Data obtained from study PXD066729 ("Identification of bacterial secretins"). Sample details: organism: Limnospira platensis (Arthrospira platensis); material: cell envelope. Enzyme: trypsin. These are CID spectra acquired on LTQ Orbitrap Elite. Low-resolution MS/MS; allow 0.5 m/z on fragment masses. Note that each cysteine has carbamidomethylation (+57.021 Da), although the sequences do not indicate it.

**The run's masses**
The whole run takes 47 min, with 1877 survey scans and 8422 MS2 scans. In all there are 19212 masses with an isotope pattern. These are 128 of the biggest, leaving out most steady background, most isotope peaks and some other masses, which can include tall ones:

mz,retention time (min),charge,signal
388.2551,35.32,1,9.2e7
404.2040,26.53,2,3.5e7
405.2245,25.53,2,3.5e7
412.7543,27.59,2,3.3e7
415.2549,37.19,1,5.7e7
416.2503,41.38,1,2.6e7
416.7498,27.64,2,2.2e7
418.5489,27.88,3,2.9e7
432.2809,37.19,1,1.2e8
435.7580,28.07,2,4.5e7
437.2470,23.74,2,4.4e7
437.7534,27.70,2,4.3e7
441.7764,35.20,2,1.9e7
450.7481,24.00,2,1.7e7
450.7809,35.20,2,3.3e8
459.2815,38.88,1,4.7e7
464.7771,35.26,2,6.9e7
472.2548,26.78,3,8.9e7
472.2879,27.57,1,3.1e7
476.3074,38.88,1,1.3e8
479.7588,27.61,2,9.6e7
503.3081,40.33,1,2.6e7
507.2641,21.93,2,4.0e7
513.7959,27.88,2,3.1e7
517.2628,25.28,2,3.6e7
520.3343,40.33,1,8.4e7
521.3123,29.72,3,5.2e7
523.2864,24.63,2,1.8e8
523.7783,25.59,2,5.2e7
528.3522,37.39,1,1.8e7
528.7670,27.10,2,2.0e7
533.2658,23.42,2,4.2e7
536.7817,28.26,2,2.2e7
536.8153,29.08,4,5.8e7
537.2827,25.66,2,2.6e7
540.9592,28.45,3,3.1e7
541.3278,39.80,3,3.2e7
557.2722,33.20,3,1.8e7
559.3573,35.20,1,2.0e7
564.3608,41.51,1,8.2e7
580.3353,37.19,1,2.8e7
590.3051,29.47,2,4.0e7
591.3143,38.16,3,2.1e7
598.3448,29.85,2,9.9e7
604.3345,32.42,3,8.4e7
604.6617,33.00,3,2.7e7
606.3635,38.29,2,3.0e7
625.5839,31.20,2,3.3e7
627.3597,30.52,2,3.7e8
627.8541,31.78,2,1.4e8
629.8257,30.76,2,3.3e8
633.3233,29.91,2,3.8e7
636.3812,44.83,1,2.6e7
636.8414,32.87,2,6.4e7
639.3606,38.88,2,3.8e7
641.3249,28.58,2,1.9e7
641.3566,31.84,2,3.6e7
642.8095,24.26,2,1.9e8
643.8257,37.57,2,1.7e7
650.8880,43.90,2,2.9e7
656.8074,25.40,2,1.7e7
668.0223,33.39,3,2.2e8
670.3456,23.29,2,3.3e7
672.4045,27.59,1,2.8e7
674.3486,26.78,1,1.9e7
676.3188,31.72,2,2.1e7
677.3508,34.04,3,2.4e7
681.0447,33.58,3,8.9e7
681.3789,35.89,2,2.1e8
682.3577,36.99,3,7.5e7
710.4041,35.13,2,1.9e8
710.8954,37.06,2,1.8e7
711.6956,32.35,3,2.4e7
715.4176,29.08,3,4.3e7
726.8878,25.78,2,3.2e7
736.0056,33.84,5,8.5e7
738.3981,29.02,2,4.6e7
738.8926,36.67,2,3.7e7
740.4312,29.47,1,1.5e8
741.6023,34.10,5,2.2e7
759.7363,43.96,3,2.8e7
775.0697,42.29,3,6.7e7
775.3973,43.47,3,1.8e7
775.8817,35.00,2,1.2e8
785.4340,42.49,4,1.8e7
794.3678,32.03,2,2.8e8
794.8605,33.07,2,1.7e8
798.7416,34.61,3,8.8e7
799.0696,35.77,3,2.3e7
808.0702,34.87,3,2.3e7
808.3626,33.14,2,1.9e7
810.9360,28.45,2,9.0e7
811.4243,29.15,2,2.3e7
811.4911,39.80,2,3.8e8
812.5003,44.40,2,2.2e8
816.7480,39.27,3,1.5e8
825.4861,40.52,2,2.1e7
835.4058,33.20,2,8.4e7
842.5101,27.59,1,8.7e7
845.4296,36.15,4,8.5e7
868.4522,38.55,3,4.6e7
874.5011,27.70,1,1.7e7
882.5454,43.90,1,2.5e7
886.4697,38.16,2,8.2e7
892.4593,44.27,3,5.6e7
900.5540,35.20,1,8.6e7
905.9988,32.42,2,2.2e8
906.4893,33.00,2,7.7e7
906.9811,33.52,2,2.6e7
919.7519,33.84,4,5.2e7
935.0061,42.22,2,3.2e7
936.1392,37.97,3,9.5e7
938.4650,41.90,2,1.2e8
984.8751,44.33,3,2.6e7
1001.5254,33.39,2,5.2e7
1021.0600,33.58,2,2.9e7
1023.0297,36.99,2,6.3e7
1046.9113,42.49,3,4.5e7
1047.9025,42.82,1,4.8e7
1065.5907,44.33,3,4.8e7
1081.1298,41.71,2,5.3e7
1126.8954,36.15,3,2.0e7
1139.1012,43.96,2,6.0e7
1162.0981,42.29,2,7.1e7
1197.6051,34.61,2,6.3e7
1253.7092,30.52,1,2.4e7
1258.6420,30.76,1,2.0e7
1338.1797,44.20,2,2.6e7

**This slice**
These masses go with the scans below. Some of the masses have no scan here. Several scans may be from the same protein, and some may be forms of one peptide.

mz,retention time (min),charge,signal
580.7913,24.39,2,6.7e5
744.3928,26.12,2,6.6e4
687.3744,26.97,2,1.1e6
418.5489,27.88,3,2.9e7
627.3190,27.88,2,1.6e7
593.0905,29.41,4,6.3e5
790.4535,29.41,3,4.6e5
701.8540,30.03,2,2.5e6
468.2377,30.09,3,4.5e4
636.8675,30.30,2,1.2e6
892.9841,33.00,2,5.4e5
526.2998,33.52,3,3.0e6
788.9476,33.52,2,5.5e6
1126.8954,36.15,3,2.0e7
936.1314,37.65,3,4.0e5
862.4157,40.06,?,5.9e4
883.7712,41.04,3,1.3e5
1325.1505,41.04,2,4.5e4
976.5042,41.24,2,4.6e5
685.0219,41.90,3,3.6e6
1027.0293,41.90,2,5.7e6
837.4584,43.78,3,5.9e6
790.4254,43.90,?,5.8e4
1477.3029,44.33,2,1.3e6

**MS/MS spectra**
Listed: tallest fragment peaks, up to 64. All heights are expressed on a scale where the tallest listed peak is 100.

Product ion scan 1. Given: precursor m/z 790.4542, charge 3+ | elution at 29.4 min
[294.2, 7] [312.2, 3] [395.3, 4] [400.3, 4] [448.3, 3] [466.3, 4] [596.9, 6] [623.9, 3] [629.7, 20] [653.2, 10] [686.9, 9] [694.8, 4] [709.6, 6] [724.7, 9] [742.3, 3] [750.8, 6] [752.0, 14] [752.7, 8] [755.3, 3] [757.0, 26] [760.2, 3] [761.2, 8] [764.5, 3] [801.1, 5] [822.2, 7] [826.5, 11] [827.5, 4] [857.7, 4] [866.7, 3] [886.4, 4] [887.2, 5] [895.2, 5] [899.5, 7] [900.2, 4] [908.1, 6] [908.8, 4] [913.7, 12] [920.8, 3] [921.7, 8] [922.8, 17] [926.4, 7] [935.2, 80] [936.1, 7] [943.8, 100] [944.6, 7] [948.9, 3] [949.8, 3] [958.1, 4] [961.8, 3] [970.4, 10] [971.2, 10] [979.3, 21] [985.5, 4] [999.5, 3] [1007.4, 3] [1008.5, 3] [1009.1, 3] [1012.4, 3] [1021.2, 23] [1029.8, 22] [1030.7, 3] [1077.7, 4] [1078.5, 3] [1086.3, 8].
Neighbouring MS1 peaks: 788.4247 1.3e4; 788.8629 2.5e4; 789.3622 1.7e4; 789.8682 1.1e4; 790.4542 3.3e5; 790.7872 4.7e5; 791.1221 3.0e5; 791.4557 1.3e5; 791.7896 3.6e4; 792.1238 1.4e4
Labelled peaks: 866.7 y17^2, 895.2 y18^2, 943.8 y19^2, 629.7 y19^3, 979.3 y20^2, 653.2 y20^3, 1029.8 y21^2, 686.9 y21^3, 1086.3 y22^2, 757.0 y23^3, 312.2 b3, 752.7 b9, 922.8 b11, 970.4 y20-H2O^2, 724.7 y13^2 or y22^3
Assignment: TPLTAPGGGIGLRPIRPVTERPGG 90%
From: Bifunctional pilus assembly protein PilQ/type II secretion pathway protein D (pilQ, A0A5M3T0T7, Limnospira platensis)

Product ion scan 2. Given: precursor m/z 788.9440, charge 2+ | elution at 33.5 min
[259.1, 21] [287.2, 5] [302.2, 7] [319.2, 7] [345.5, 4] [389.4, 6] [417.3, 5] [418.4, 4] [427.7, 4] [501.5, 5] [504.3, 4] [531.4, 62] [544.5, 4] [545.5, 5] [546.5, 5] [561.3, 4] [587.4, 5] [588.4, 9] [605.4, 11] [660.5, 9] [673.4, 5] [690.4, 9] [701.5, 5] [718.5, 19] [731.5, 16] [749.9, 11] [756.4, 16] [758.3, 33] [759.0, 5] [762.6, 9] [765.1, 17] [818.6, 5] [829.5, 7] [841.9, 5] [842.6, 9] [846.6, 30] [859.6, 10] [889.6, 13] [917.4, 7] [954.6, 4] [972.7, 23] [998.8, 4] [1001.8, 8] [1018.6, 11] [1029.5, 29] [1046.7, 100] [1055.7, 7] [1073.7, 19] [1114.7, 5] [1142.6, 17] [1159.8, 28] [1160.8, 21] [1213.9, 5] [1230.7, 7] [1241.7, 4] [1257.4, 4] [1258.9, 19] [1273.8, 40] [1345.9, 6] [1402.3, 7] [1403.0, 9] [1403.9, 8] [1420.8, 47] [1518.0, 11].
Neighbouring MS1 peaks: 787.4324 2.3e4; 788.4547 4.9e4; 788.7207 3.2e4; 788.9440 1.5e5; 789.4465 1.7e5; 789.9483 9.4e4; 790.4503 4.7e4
Labelled peaks: 319.2 y3, 418.4 y4, 531.4 y5, 660.5 y6, 731.5 y7, 859.6 y8, 972.7 y9, 1073.7 y10, 1273.8 y12, 1420.8 y13, 417.3 b3, 504.3 b4, 605.4 b5, 718.5 b6, 846.6 b7, 1046.7 b9, 1159.8 b10, 1258.9 b11, 1345.9 b12, 673.4 b12^2, 1403.0 b13, 302.2 y3-NH3, 842.6 y8-NH3, 954.6 y9-H2O, 1055.7 y10-H2O, 287.2 b2-NH3, 587.4 b5-H2O, 588.4 b5-NH3, 701.5 b6-NH3, 829.5 b7-NH3, 1241.7 b11-NH3, 389.4 a3, 818.6 a7, 889.6 a8
Assignment: RFLSTLQAQ[Deamidated]IVSGR 99%
From: Bifunctional pilus assembly protein PilQ/type II secretion pathway protein D (pilQ, A0A5M3T0T7, Limnospira platensis)

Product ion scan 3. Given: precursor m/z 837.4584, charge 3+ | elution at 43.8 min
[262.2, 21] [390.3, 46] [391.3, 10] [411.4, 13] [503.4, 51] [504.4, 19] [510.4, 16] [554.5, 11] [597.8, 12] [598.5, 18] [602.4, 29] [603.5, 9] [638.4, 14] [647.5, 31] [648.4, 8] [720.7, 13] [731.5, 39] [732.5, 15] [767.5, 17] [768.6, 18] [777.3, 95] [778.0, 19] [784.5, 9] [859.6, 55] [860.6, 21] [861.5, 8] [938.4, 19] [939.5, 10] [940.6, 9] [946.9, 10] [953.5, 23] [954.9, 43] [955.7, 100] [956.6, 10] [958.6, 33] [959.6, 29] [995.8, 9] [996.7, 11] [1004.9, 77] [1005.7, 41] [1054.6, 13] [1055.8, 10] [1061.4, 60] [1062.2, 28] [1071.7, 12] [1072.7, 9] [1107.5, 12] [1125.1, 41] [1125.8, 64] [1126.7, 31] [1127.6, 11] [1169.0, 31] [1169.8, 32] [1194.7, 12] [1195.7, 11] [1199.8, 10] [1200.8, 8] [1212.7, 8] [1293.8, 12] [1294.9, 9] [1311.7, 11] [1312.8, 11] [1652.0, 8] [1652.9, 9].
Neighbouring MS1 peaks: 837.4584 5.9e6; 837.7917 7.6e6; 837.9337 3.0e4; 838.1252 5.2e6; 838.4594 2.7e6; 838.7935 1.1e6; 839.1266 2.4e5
Labelled peaks: 262.2 y2, 390.3 y3, 503.4 y4, 602.4 y5, 731.5 y6, 859.6 y7, 958.6 y8, 1071.7 y9, 1199.8 y10, 411.4 b4, 510.4 b5, 638.4 b6, 767.5 b7, 953.5 b9, 1054.6 b10, 1212.7 b12, 1311.7 b13, 777.3 b15^2, 1652.0 b16, 954.9 b18^2, 1004.9 b19^2, 1061.4 b20^2, 1125.1 b21^2, 1169.0 b22^2, 554.5 b11-H2O^2, 1194.7 b12-H2O, 647.5 b13-H2O^2, 995.8 b19-H2O^2, 720.7 b14^2 or y13-NH3^2, 391.3 y3 13C, 504.4 y4 13C, 603.5 y5 13C, 732.5 y6 13C, 860.6 y7 13C, 1055.8 b10 13C, 1072.7 y9 13C, 1195.7 b12-H2O 13C, 1200.8 y10 13C, 1312.8 b13 13C, 1652.9 b16 13C
Assignment: PTLVVQEGETASVQLVQEVLQSR 99%
From: Bifunctional pilus assembly protein PilQ/type II secretion pathway protein D (pilQ, A0A5M3T0T7, Limnospira platensis)

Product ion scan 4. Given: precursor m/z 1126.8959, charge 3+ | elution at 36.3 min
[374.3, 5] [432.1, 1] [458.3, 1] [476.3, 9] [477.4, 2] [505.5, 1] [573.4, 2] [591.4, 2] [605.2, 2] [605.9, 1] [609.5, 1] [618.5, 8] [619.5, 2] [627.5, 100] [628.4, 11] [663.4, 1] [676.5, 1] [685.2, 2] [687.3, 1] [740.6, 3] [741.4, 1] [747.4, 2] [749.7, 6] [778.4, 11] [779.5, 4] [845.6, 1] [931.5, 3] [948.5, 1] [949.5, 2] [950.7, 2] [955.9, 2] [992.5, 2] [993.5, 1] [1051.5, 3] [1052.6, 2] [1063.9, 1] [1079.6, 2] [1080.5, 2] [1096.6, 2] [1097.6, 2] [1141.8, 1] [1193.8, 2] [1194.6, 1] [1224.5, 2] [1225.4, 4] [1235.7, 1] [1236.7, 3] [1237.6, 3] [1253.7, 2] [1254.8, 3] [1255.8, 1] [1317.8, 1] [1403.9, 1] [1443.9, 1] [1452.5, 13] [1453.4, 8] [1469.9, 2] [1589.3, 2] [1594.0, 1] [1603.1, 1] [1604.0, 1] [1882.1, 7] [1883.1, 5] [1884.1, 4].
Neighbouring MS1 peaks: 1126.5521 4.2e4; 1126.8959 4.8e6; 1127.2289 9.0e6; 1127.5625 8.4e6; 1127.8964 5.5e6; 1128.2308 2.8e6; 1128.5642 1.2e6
Labelled peaks: 476.3 y4, 1253.7 y10, 627.5 y10^2, 605.2 y15^3, 955.9 y16^2, 1224.5 y21^2, 931.5 b10, 1254.8 b13, 1452.5 b27^2, 992.5 y8-NH3, 618.5 y10-H2O^2, 477.4 y4 13C, 993.5 y8-NH3 13C, 1255.8 b13 13C
Assignment: GQSTGGVTSRPIITNPLSTQ[Deamidated]EPFFDRDSTIR 75%; something unlisted 25%
From: Bifunctional pilus assembly protein PilQ/type II secretion pathway protein D (pilQ, A0A5M3T0T7, Limnospira platensis), if the peptide is right

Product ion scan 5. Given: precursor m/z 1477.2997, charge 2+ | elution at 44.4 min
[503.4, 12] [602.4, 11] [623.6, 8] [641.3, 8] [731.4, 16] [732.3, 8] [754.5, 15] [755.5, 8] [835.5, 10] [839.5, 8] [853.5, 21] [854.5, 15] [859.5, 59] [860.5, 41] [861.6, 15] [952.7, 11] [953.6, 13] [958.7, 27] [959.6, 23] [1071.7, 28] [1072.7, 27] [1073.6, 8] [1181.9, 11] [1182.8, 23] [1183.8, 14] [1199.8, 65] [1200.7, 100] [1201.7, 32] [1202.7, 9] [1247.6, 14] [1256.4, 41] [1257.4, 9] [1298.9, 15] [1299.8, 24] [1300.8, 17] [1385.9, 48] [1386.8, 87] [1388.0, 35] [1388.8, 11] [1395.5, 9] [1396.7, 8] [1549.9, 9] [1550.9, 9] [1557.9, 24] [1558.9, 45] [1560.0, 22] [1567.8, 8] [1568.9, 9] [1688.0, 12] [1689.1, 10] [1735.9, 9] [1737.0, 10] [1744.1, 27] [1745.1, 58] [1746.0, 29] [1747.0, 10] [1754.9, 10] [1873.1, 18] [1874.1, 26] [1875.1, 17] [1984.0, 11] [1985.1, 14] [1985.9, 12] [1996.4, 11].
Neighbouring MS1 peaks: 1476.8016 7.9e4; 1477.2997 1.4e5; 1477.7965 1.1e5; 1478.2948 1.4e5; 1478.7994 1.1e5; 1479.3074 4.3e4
Labelled peaks: 503.4 y4, 602.4 y5, 731.4 y6, 859.5 y7, 958.7 y8, 1071.7 y9, 1200.7 y10, 1299.8 y11, 1386.8 y12, 1558.9 y14, 1688.0 y15, 1745.1 y16, 1874.1 y17, 1256.4 y23^2, 641.3 b6, 754.5 b7, 853.5 b8, 952.7 b9, 1567.8 b15, 623.6 b6-H2O, 1549.9 b15-H2O, 1550.9 b15-NH3, 835.5 b8-H2O or y15-H2O^2, 732.3 y6 13C, 755.5 b7 13C, 854.5 b8 13C, 860.5 y7 13C, 1201.7 y10 13C, 1300.8 y11 13C, 1388.0 y12 13C, 1560.0 y14 13C, 1568.9 b15 13C, 1689.1 y15 13C, 1746.0 y16 13C, 1875.1 y17 13C
Assignment: ILTDPTLVVQEGETASVQ[Deamidated]LVQEVLQSR 45%; ILTDPTLVVQEGETASVQLVQ[Deamidated]EVLQSR 40%; something unlisted 15%
The fragments leave the site open.
From: Bifunctional pilus assembly protein PilQ/type II secretion pathway protein D (pilQ, A0A5M3T0T7, Limnospira platensis)

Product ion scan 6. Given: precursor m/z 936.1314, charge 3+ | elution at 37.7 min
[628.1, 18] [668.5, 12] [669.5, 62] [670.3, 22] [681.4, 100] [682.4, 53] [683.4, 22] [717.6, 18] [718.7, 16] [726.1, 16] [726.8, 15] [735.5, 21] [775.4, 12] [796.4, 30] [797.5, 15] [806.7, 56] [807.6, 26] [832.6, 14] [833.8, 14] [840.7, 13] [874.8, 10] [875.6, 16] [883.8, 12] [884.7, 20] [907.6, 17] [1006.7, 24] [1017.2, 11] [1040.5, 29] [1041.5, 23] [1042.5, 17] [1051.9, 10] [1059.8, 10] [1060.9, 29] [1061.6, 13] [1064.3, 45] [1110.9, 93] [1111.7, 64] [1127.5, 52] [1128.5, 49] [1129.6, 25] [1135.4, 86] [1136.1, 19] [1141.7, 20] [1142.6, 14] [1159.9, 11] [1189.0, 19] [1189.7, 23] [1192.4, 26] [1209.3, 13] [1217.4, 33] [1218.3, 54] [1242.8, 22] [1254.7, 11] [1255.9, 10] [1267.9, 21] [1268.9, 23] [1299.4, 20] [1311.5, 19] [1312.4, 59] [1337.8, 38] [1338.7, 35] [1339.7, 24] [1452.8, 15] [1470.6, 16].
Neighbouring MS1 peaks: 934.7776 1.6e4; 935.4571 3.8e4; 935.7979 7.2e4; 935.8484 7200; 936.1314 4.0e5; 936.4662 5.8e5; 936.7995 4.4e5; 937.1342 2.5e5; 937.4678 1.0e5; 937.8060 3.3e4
Labelled peaks: 681.4 y5, 1040.5 y8, 1127.5 y9, 1337.8 y11, 833.8 y14^2, 1110.9 y19^2, 1189.0 y21^2, 1217.4 y22^2, 1267.9 y23^2, 1311.5 y24^2, 775.4 b9, 1141.7 b12, 1254.7 b13, 628.1 b13^2, 735.5 b15^2, 840.7 b17^2, 669.5 y11^2 or b14-H2O^2, 682.4 y5 13C, 1041.5 y8 13C, 1142.6 b12 13C, 1255.9 b13 13C, 1338.7 y11 13C
Assignment: GQSTGGVTSRPIITNPLSTQ[Deamidated]EPFFDR 85%; something unlisted 15%
From: Bifunctional pilus assembly protein PilQ/type II secretion pathway protein D (pilQ, A0A5M3T0T7, Limnospira platensis)

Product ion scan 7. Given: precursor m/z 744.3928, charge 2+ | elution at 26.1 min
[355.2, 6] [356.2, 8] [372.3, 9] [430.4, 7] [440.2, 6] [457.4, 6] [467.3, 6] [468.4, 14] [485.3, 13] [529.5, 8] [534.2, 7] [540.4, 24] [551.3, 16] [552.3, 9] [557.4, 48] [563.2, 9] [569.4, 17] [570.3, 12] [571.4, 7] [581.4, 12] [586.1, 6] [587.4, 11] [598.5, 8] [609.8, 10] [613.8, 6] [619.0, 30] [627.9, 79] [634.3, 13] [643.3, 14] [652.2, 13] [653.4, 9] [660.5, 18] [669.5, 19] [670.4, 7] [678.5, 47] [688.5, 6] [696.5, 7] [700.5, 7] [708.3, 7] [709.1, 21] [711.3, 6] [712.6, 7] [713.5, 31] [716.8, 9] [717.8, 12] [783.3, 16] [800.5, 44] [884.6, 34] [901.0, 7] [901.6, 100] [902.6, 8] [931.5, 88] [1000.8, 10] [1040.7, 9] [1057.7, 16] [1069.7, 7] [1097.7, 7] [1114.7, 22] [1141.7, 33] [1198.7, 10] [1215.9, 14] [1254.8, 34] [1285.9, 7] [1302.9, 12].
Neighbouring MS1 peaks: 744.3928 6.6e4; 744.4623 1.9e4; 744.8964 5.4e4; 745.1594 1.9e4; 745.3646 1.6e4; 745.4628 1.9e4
Compared with scan 6, this peptide measures about 1318.60 Da lighter. Shared peaks include scan 6's b12, b13 and b13^2. Moved by the same mass, divided by the ion's charge: that scan's y21^2 to 529.5 (y10^2 here), y24^2 to 652.2 (y13^2 here).
Labelled peaks: 557.4 y5, 713.5 y6, 800.5 y7, 901.6 y8, 1000.8 y9, 1057.7 y10, 529.5 y10^2, 1114.7 y11, 1215.9 y12, 1302.9 y13, 652.2 y13^2, 587.4 b7, 688.5 b8, 931.5 b10, 1141.7 b12, 1254.8 b13, 627.9 b13^2, 678.5 b14^2, 540.4 y5-NH3, 696.5 y6-NH3, 884.6 y8-NH3, 1040.7 y10-NH3, 1097.7 y11-NH3, 1198.7 y12-NH3, 1285.9 y13-NH3, 356.2 b4-H2O, 569.4 b7-H2O, 902.6 y8 13C
Assignment: GQSTGGVTSRPIITN 99%
From: Bifunctional pilus assembly protein PilQ/type II secretion pathway protein D (pilQ, A0A5M3T0T7, Limnospira platensis)

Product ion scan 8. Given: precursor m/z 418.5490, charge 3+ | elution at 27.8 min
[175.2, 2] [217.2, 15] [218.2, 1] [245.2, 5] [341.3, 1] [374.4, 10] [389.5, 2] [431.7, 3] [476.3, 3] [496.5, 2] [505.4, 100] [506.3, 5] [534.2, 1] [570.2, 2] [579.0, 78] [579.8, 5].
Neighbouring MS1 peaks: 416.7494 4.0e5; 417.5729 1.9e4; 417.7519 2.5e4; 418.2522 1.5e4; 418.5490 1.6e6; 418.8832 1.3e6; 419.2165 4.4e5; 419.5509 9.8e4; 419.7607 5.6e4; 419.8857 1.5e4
Labelled peaks: 175.2 y1, 476.3 y4, 374.4 y6^2, 431.7 y7^2, 505.4 y8^2, 579.0 y9^2, 245.2 b2, 496.5 y8-H2O^2, 217.2 a2
Assignment: PFFDRDSTIR 99%
From: Bifunctional pilus assembly protein PilQ/type II secretion pathway protein D (pilQ, A0A5M3T0T7, Limnospira platensis)

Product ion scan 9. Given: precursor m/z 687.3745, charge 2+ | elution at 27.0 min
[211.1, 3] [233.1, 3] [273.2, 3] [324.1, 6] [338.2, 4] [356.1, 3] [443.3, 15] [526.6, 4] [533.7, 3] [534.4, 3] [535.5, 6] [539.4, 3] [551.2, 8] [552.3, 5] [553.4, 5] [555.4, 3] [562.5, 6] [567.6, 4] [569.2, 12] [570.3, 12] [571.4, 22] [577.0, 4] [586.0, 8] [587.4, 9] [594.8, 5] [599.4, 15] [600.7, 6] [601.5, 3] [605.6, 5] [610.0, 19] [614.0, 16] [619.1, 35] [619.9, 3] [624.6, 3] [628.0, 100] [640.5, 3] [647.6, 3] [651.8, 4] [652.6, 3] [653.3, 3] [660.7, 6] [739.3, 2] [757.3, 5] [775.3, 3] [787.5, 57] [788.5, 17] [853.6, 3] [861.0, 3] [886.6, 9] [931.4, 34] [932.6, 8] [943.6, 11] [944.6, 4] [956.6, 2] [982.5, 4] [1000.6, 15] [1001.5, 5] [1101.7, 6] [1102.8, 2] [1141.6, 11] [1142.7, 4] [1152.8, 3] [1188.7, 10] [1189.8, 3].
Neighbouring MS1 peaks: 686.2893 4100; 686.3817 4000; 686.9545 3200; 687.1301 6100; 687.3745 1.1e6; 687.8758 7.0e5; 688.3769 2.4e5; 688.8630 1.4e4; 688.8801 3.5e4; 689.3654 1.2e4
Against scan 7, the neutral mass is about 114.04 Da lighter. The peaks in common include that scan's b7, b10, b12 and b13^2. Moved by the same mass: scan 7's y5 to 443.3 (y4 here), y6 to 599.4 (y5 here), y8 to 787.5 (y7 here), y9 to 886.6 (y8 here), y10 to 943.6 (y9 here).
Labelled peaks: 233.1 y2, 443.3 y4, 599.4 y5, 787.5 y7, 886.6 y8, 943.6 y9, 1000.6 y10, 1101.7 y11, 551.2 y11^2, 1188.7 y12, 594.8 y12^2, 273.2 b3, 587.4 b7, 775.3 b9, 931.4 b10, 1141.6 b12, 571.4 b12^2, 628.0 b13^2, 982.5 y10-H2O, 356.1 b4-H2O, 569.2 b7-H2O, 757.3 b9-H2O, 619.1 b13-H2O^2, 788.5 y7 13C, 932.6 b10 13C, 944.6 y9 13C, 1001.5 y10 13C, 1102.8 y11 13C, 1142.7 b12 13C, 1189.8 y12 13C
Assignment: GQSTGGVTSRPIIT 99%
From: Bifunctional pilus assembly protein PilQ/type II secretion pathway protein D (pilQ, A0A5M3T0T7, Limnospira platensis)

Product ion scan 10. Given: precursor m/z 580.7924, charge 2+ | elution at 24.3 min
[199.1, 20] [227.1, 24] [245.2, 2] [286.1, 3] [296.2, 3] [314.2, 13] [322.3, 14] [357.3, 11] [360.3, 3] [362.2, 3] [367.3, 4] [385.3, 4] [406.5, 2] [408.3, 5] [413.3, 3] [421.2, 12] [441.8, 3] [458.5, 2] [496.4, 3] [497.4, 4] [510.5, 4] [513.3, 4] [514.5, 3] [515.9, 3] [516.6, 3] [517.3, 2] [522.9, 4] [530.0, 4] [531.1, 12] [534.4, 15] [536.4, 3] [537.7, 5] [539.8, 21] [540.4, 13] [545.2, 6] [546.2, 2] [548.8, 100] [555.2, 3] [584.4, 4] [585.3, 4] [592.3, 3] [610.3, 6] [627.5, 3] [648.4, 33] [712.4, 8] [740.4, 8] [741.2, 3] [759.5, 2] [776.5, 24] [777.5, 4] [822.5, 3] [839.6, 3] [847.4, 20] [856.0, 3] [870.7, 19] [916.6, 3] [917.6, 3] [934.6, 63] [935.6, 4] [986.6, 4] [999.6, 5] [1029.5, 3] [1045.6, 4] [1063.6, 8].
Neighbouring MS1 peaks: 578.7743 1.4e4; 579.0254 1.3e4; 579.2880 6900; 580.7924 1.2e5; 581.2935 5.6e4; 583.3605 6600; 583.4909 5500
Labelled peaks: 322.3 y2, 421.2 y3, 534.4 y4, 648.4 y5, 776.5 y6, 847.4 y7, 934.6 y8, 1063.6 y9, 227.1 b2, 314.2 b3, 385.3 b4, 513.3 b5, 740.4 b7, 986.6 b9, 517.3 y4-NH3, 759.5 y6-NH3, 916.6 y8-H2O, 917.6 y8-NH3, 1045.6 y9-H2O, 296.2 b3-H2O, 367.3 b4-H2O, 610.3 b6-NH3, 822.5 b8-NH3, 199.1 a2, 286.1 a3, 357.3 a4, 712.4 a7, 777.5 y6 13C, 935.6 y8 13C
Assignment: PESAQNIVM[Oxidation]R 99%
From: Bifunctional pilus assembly protein PilQ/type II secretion pathway protein D (pilQ, A0A5M3T0T7, Limnospira platensis)

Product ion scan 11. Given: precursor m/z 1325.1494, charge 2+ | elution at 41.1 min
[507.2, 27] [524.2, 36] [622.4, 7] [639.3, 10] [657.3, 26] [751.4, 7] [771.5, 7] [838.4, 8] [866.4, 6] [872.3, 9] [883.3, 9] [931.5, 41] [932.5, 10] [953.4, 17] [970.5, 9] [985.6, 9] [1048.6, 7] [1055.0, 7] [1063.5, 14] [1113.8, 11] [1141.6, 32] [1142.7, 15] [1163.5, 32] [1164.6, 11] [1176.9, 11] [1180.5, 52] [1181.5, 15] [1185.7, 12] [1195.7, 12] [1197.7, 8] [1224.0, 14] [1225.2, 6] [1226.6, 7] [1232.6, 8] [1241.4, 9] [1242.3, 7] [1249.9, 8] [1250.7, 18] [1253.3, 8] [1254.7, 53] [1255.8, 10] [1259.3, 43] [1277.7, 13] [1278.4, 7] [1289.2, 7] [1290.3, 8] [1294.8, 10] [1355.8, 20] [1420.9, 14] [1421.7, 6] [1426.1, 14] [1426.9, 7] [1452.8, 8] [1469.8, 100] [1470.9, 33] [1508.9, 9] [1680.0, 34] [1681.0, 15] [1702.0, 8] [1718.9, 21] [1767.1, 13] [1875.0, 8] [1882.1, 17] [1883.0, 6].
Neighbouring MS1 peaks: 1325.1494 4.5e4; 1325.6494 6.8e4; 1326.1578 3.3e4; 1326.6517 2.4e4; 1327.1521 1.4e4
Compared with scan 7, this peptide measures about 1161.51 Da heavier. Recurring here: scan 7's b10, b12 and b13. Shifted by that mass, divided by the ion's charge: scan 7's y5 to 1718.9 (y15 here), y6 to 1875.0 (y16 here), y13^2 to 1232.6 (y23^2 here).
Labelled peaks: 883.3 y7, 970.5 y8, 1180.5 y10, 1294.8 y11, 1508.9 y13, 1718.9 y15, 1875.0 y16, 1232.6 y23^2, 931.5 b10, 1141.6 b12, 1254.7 b13, 1355.8 b14, 1469.8 b15, 1680.0 b17, 1767.1 b18, 507.2 y4-H2O, 866.4 y7-NH3, 953.4 y8-NH3, 1163.5 y10-NH3, 1277.7 y11-NH3, 1702.0 y15-NH3, 1452.8 b15-NH3, 1226.6 a13, 932.5 b10 13C, 1142.7 b12 13C, 1164.6 y10-NH3 13C, 1181.5 y10 13C, 1255.8 b13 13C, 1470.9 b15 13C, 1681.0 b17 13C
Assignment: GQSTGGVTSRPIITNPLSTQEPFFD 90%
From: Bifunctional pilus assembly protein PilQ/type II secretion pathway protein D (pilQ, A0A5M3T0T7, Limnospira platensis)

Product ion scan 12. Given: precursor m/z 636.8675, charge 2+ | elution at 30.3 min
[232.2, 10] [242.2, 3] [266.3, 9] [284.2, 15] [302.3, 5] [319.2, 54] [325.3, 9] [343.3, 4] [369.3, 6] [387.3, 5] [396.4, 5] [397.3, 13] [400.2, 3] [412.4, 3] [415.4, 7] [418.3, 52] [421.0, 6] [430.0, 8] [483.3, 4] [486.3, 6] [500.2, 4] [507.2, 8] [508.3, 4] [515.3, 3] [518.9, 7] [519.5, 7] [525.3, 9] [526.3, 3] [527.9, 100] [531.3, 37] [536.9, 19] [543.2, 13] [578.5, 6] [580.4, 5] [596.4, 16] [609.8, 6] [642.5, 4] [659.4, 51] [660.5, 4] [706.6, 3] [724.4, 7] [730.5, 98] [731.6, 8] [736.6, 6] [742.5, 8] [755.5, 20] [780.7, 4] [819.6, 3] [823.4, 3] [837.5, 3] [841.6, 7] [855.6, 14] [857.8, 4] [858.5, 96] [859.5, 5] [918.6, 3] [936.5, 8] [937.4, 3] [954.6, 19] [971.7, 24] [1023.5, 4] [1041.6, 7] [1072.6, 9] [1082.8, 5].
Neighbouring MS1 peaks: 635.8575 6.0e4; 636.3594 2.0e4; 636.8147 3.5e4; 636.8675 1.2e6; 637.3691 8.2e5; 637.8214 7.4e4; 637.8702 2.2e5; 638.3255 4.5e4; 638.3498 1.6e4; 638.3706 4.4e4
Compared with scan 2, the neutral mass is about 304.15 Da lighter. The peaks in common include scan 2's y3, y4 and y5. Shifted by that mass: scan 2's b9 to 742.5 (b7 here), b10 to 855.6 (b8 here), b11 to 954.6 (b9 here), b12 to 1041.6 (b10 here).
Labelled peaks: 232.2 y2, 319.2 y3, 418.3 y4, 531.3 y5, 659.4 y6, 730.5 y7, 858.5 y8, 430.0 y8^2, 971.7 y9, 1072.6 y10, 536.9 y10^2, 580.4 y11^2, 415.4 b4, 543.2 b5, 742.5 b7, 855.6 b8, 954.6 b9, 1041.6 b10, 400.2 y4-H2O, 642.5 y6-NH3, 841.6 y8-NH3, 527.9 y10-H2O^2, 284.2 b3-H2O, 397.3 b4-H2O, 525.3 b5-H2O, 596.4 b6-H2O, 724.4 b7-H2O, 837.5 b8-H2O, 936.5 b9-H2O, 1023.5 b10-H2O, 387.3 a4, 515.3 a5, 660.5 y6 13C, 731.6 y7 13C, 859.5 y8 13C, 937.4 b9-H2O 13C
Assignment: LSTLQAQIVSGR 99%
From: Bifunctional pilus assembly protein PilQ/type II secretion pathway protein D (pilQ, A0A5M3T0T7, Limnospira platensis)

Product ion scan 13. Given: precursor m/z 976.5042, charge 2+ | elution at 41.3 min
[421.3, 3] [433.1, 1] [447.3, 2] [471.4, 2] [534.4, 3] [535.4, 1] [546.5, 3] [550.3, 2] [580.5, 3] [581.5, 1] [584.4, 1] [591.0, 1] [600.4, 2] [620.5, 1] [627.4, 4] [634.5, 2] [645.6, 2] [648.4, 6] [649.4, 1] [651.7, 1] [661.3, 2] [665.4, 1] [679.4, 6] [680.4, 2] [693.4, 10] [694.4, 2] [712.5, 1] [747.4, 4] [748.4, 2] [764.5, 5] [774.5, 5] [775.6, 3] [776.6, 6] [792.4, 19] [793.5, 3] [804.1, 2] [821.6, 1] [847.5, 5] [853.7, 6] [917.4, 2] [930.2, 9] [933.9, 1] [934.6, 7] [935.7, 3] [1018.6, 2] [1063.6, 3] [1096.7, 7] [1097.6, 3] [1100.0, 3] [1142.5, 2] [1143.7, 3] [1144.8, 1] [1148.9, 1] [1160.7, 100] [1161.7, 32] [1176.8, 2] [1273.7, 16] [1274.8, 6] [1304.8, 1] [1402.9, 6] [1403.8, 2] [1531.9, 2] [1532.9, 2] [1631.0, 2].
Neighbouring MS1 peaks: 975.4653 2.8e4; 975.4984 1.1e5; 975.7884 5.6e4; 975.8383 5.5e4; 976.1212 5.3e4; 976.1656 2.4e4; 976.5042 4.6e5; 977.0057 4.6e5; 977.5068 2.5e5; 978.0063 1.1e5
Against scan 10, this peptide measures about 791.42 Da heavier. Recurring here: scan 10's y3, y4, y5, y6, y7, y8 and y9.
Labelled peaks: 421.3 y3, 534.4 y4, 648.4 y5, 776.6 y6, 847.5 y7, 934.6 y8, 1063.6 y9, 1160.7 y10, 1273.7 y11, 1402.9 y12, 853.7 y15^2, 679.4 b6, 792.4 b7, 1143.7 y10-NH3, 1532.9 y13-NH3, 661.3 b6-H2O, 774.5 b7-H2O, 764.5 a7, 649.4 y5 13C, 680.4 b6 13C, 793.5 b7 13C, 935.7 y8 13C, 1144.8 y10-NH3 13C, 1161.7 y10 13C, 1274.8 y11 13C, 1403.8 y12 13C
Assignment: VFVGFELPESAQNIVM[Oxidation]R 99%
From: Bifunctional pilus assembly protein PilQ/type II secretion pathway protein D (pilQ, A0A5M3T0T7, Limnospira platensis)

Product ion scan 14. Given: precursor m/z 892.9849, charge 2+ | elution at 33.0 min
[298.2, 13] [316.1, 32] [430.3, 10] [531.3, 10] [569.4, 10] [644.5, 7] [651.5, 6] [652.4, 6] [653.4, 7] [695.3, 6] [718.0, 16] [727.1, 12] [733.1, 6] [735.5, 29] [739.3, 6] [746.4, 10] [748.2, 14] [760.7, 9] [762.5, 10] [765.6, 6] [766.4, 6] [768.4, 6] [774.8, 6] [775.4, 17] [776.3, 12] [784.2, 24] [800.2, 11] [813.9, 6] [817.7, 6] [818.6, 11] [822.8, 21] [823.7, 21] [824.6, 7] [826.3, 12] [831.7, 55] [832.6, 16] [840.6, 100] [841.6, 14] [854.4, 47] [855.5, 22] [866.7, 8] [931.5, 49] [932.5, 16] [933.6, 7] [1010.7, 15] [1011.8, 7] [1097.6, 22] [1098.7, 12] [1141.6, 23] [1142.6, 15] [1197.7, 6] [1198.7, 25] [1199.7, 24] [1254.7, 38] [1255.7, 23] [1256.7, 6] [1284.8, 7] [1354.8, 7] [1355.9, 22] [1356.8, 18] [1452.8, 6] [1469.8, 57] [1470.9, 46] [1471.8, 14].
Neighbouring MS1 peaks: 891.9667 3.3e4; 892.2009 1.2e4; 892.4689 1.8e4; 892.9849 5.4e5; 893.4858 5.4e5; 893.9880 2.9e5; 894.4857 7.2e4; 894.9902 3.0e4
Against scan 7, the neutral mass is about 297.18 Da heavier. The peaks in common include that scan's b10, b12 and b13. Shifted by that mass: that scan's y5 to 854.4 (y8 here), y6 to 1010.7 (y9 here), y7 to 1097.6 (y10 here), y8 to 1198.7 (y11 here), y10 to 1354.8 (y13 here).
Labelled peaks: 316.1 y3, 430.3 y4, 531.3 y5, 644.5 y6, 854.4 y8, 1010.7 y9, 1097.6 y10, 1198.7 y11, 1354.8 y13, 775.4 b9, 931.5 b10, 1141.6 b12, 1254.7 b13, 1355.9 b14, 1469.8 b15, 735.5 b15^2, 784.2 b16^2, 840.6 b17^2, 298.2 y3-H2O, 1452.8 b15-NH3, 855.5 y8 13C, 932.5 b10 13C, 1011.8 y9 13C, 1098.7 y10 13C, 1142.6 b12 13C, 1199.7 y11 13C, 1255.7 b13 13C, 1356.8 b14 13C, 1470.9 b15 13C
Assignment: GQSTGGVTSRPIITNPLS 99%
From: Bifunctional pilus assembly protein PilQ/type II secretion pathway protein D (pilQ, A0A5M3T0T7, Limnospira platensis)

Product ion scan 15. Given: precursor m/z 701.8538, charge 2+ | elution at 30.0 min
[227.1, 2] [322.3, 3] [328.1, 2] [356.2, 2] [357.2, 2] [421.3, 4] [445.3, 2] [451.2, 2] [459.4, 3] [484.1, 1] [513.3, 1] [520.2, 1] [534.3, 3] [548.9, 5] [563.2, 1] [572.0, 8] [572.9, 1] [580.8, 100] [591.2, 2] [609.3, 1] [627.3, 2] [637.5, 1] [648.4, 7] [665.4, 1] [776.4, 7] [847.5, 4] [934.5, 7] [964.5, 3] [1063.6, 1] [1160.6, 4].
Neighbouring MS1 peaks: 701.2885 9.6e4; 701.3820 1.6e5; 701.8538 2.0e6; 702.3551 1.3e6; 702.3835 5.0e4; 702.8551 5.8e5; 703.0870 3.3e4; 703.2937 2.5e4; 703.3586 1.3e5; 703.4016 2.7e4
Relative to scan 10, this peptide measures about 242.12 Da heavier. Recurring here: scan 10's y3, y4, y5, y6, y7 and y8. Moved by the same mass: scan 10's b4 to 627.3 (b6 here).
Labelled peaks: 421.3 y3, 534.3 y4, 648.4 y5, 776.4 y6, 847.5 y7, 934.5 y8, 1160.6 y10, 580.8 y10^2, 627.3 b6, 572.0 y10-H2O^2, 451.2 b4-H2O, 609.3 b6-H2O, 964.5 b9-H2O
Assignment: ELPESAQNIVM[Oxidation]R 99%
From: Bifunctional pilus assembly protein PilQ/type II secretion pathway protein D (pilQ, A0A5M3T0T7, Limnospira platensis)

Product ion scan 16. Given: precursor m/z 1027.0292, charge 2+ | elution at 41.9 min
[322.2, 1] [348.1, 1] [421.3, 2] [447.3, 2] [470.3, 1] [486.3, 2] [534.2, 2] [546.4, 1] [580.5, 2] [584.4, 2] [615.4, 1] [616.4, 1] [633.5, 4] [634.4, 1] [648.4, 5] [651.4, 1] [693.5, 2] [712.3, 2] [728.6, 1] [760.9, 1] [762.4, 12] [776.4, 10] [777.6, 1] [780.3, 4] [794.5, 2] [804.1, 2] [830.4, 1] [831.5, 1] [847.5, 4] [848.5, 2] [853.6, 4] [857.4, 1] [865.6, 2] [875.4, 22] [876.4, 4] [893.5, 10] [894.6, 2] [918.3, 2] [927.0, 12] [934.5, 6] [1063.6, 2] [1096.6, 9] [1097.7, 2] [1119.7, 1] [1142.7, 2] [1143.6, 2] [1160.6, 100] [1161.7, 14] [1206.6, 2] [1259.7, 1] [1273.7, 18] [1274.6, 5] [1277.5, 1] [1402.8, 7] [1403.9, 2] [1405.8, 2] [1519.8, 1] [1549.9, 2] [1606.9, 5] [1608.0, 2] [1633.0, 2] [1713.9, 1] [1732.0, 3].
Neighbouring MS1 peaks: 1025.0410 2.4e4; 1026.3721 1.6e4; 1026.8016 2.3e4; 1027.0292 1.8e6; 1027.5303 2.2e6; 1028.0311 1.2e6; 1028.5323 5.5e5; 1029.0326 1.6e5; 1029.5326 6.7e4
Against scan 13, this peptide measures about 101.05 Da heavier. Recurring here: that scan's y5, y6, y7, y8, y10, y11, y12 and y15^2. Moved by the same mass: scan 13's b6 to 780.3 (b7 here), b7 to 893.5 (b8 here).
Labelled peaks: 322.2 y2, 534.2 y4, 648.4 y5, 776.4 y6, 847.5 y7, 934.5 y8, 1160.6 y10, 1273.7 y11, 1402.8 y12, 1606.9 y14, 853.6 y15^2, 927.0 y16^2, 780.3 b7, 893.5 b8, 1119.7 b10, 1519.8 b14, 1732.0 b16, 1142.7 y10-H2O, 633.5 b6-H2O, 762.4 b7-H2O, 875.4 b8-H2O, 634.4 b6-H2O 13C, 777.6 y6 13C, 848.5 y7 13C, 876.4 b8-H2O 13C, 894.6 b8 13C, 1161.7 y10 13C, 1274.6 y11 13C, 1403.9 y12 13C, 1608.0 y14 13C
Assignment: TVFVGFELPESAQNIVM[Oxidation]R 99%
From: Bifunctional pilus assembly protein PilQ/type II secretion pathway protein D (pilQ, A0A5M3T0T7, Limnospira platensis)

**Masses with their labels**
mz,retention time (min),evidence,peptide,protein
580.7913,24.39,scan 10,PESAQNIVM[Oxidation]R,pilQ
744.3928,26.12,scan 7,GQSTGGVTSRPIITN,pilQ
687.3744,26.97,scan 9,GQSTGGVTSRPIIT,pilQ
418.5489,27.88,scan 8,PFFDRDSTIR,pilQ
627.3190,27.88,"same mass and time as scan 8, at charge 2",PFFDRDSTIR,pilQ
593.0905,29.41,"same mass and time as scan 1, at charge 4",TPLTAPGGGIGLRPIRPVTERPGG,pilQ
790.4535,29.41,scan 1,TPLTAPGGGIGLRPIRPVTERPGG,pilQ
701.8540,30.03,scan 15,ELPESAQNIVM[Oxidation]R,pilQ
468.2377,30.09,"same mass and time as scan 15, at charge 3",ELPESAQNIVM[Oxidation]R,pilQ
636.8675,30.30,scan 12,LSTLQAQIVSGR,pilQ
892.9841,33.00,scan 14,GQSTGGVTSRPIITNPLS,pilQ
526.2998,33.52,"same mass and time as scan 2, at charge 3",RFLSTLQAQ[Deamidated]IVSGR,pilQ
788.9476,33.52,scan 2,RFLSTLQAQ[Deamidated]IVSGR,pilQ
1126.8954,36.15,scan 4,GQSTGGVTSRPIITNPLSTQ[Deamidated]EPFFDRDSTIR (uncertain),"pilQ, if the peptide is right"
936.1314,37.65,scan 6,GQSTGGVTSRPIITNPLSTQ[Deamidated]EPFFDR,pilQ
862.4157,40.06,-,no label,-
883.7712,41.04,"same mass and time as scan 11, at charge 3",GQSTGGVTSRPIITNPLSTQEPFFD,pilQ
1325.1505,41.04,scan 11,GQSTGGVTSRPIITNPLSTQEPFFD,pilQ
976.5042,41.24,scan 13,VFVGFELPESAQNIVM[Oxidation]R,pilQ
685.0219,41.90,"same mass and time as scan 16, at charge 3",TVFVGFELPESAQNIVM[Oxidation]R,pilQ
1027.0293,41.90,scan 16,TVFVGFELPESAQNIVM[Oxidation]R,pilQ
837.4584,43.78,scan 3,PTLVVQEGETASVQLVQEVLQSR,pilQ
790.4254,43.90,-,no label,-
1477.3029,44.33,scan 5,ILTDPTLVVQEGETASVQ[Deamidated]LVQEVLQSR (site uncertain),pilQ

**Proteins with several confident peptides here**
- Scans 1, 2, 3, 5, 6, 7, 8, 9, 10, 11, 12, 13, 14, 15 and 16: 15 peptides of Bifunctional pilus assembly protein PilQ/type II secretion pathway protein D (pilQ, A0A5M3T0T7, Limnospira platensis). These scans cover residues 321-338, 493-547, 584-597 and 600-626 of its 785 residues. Scan 4 may belong here too.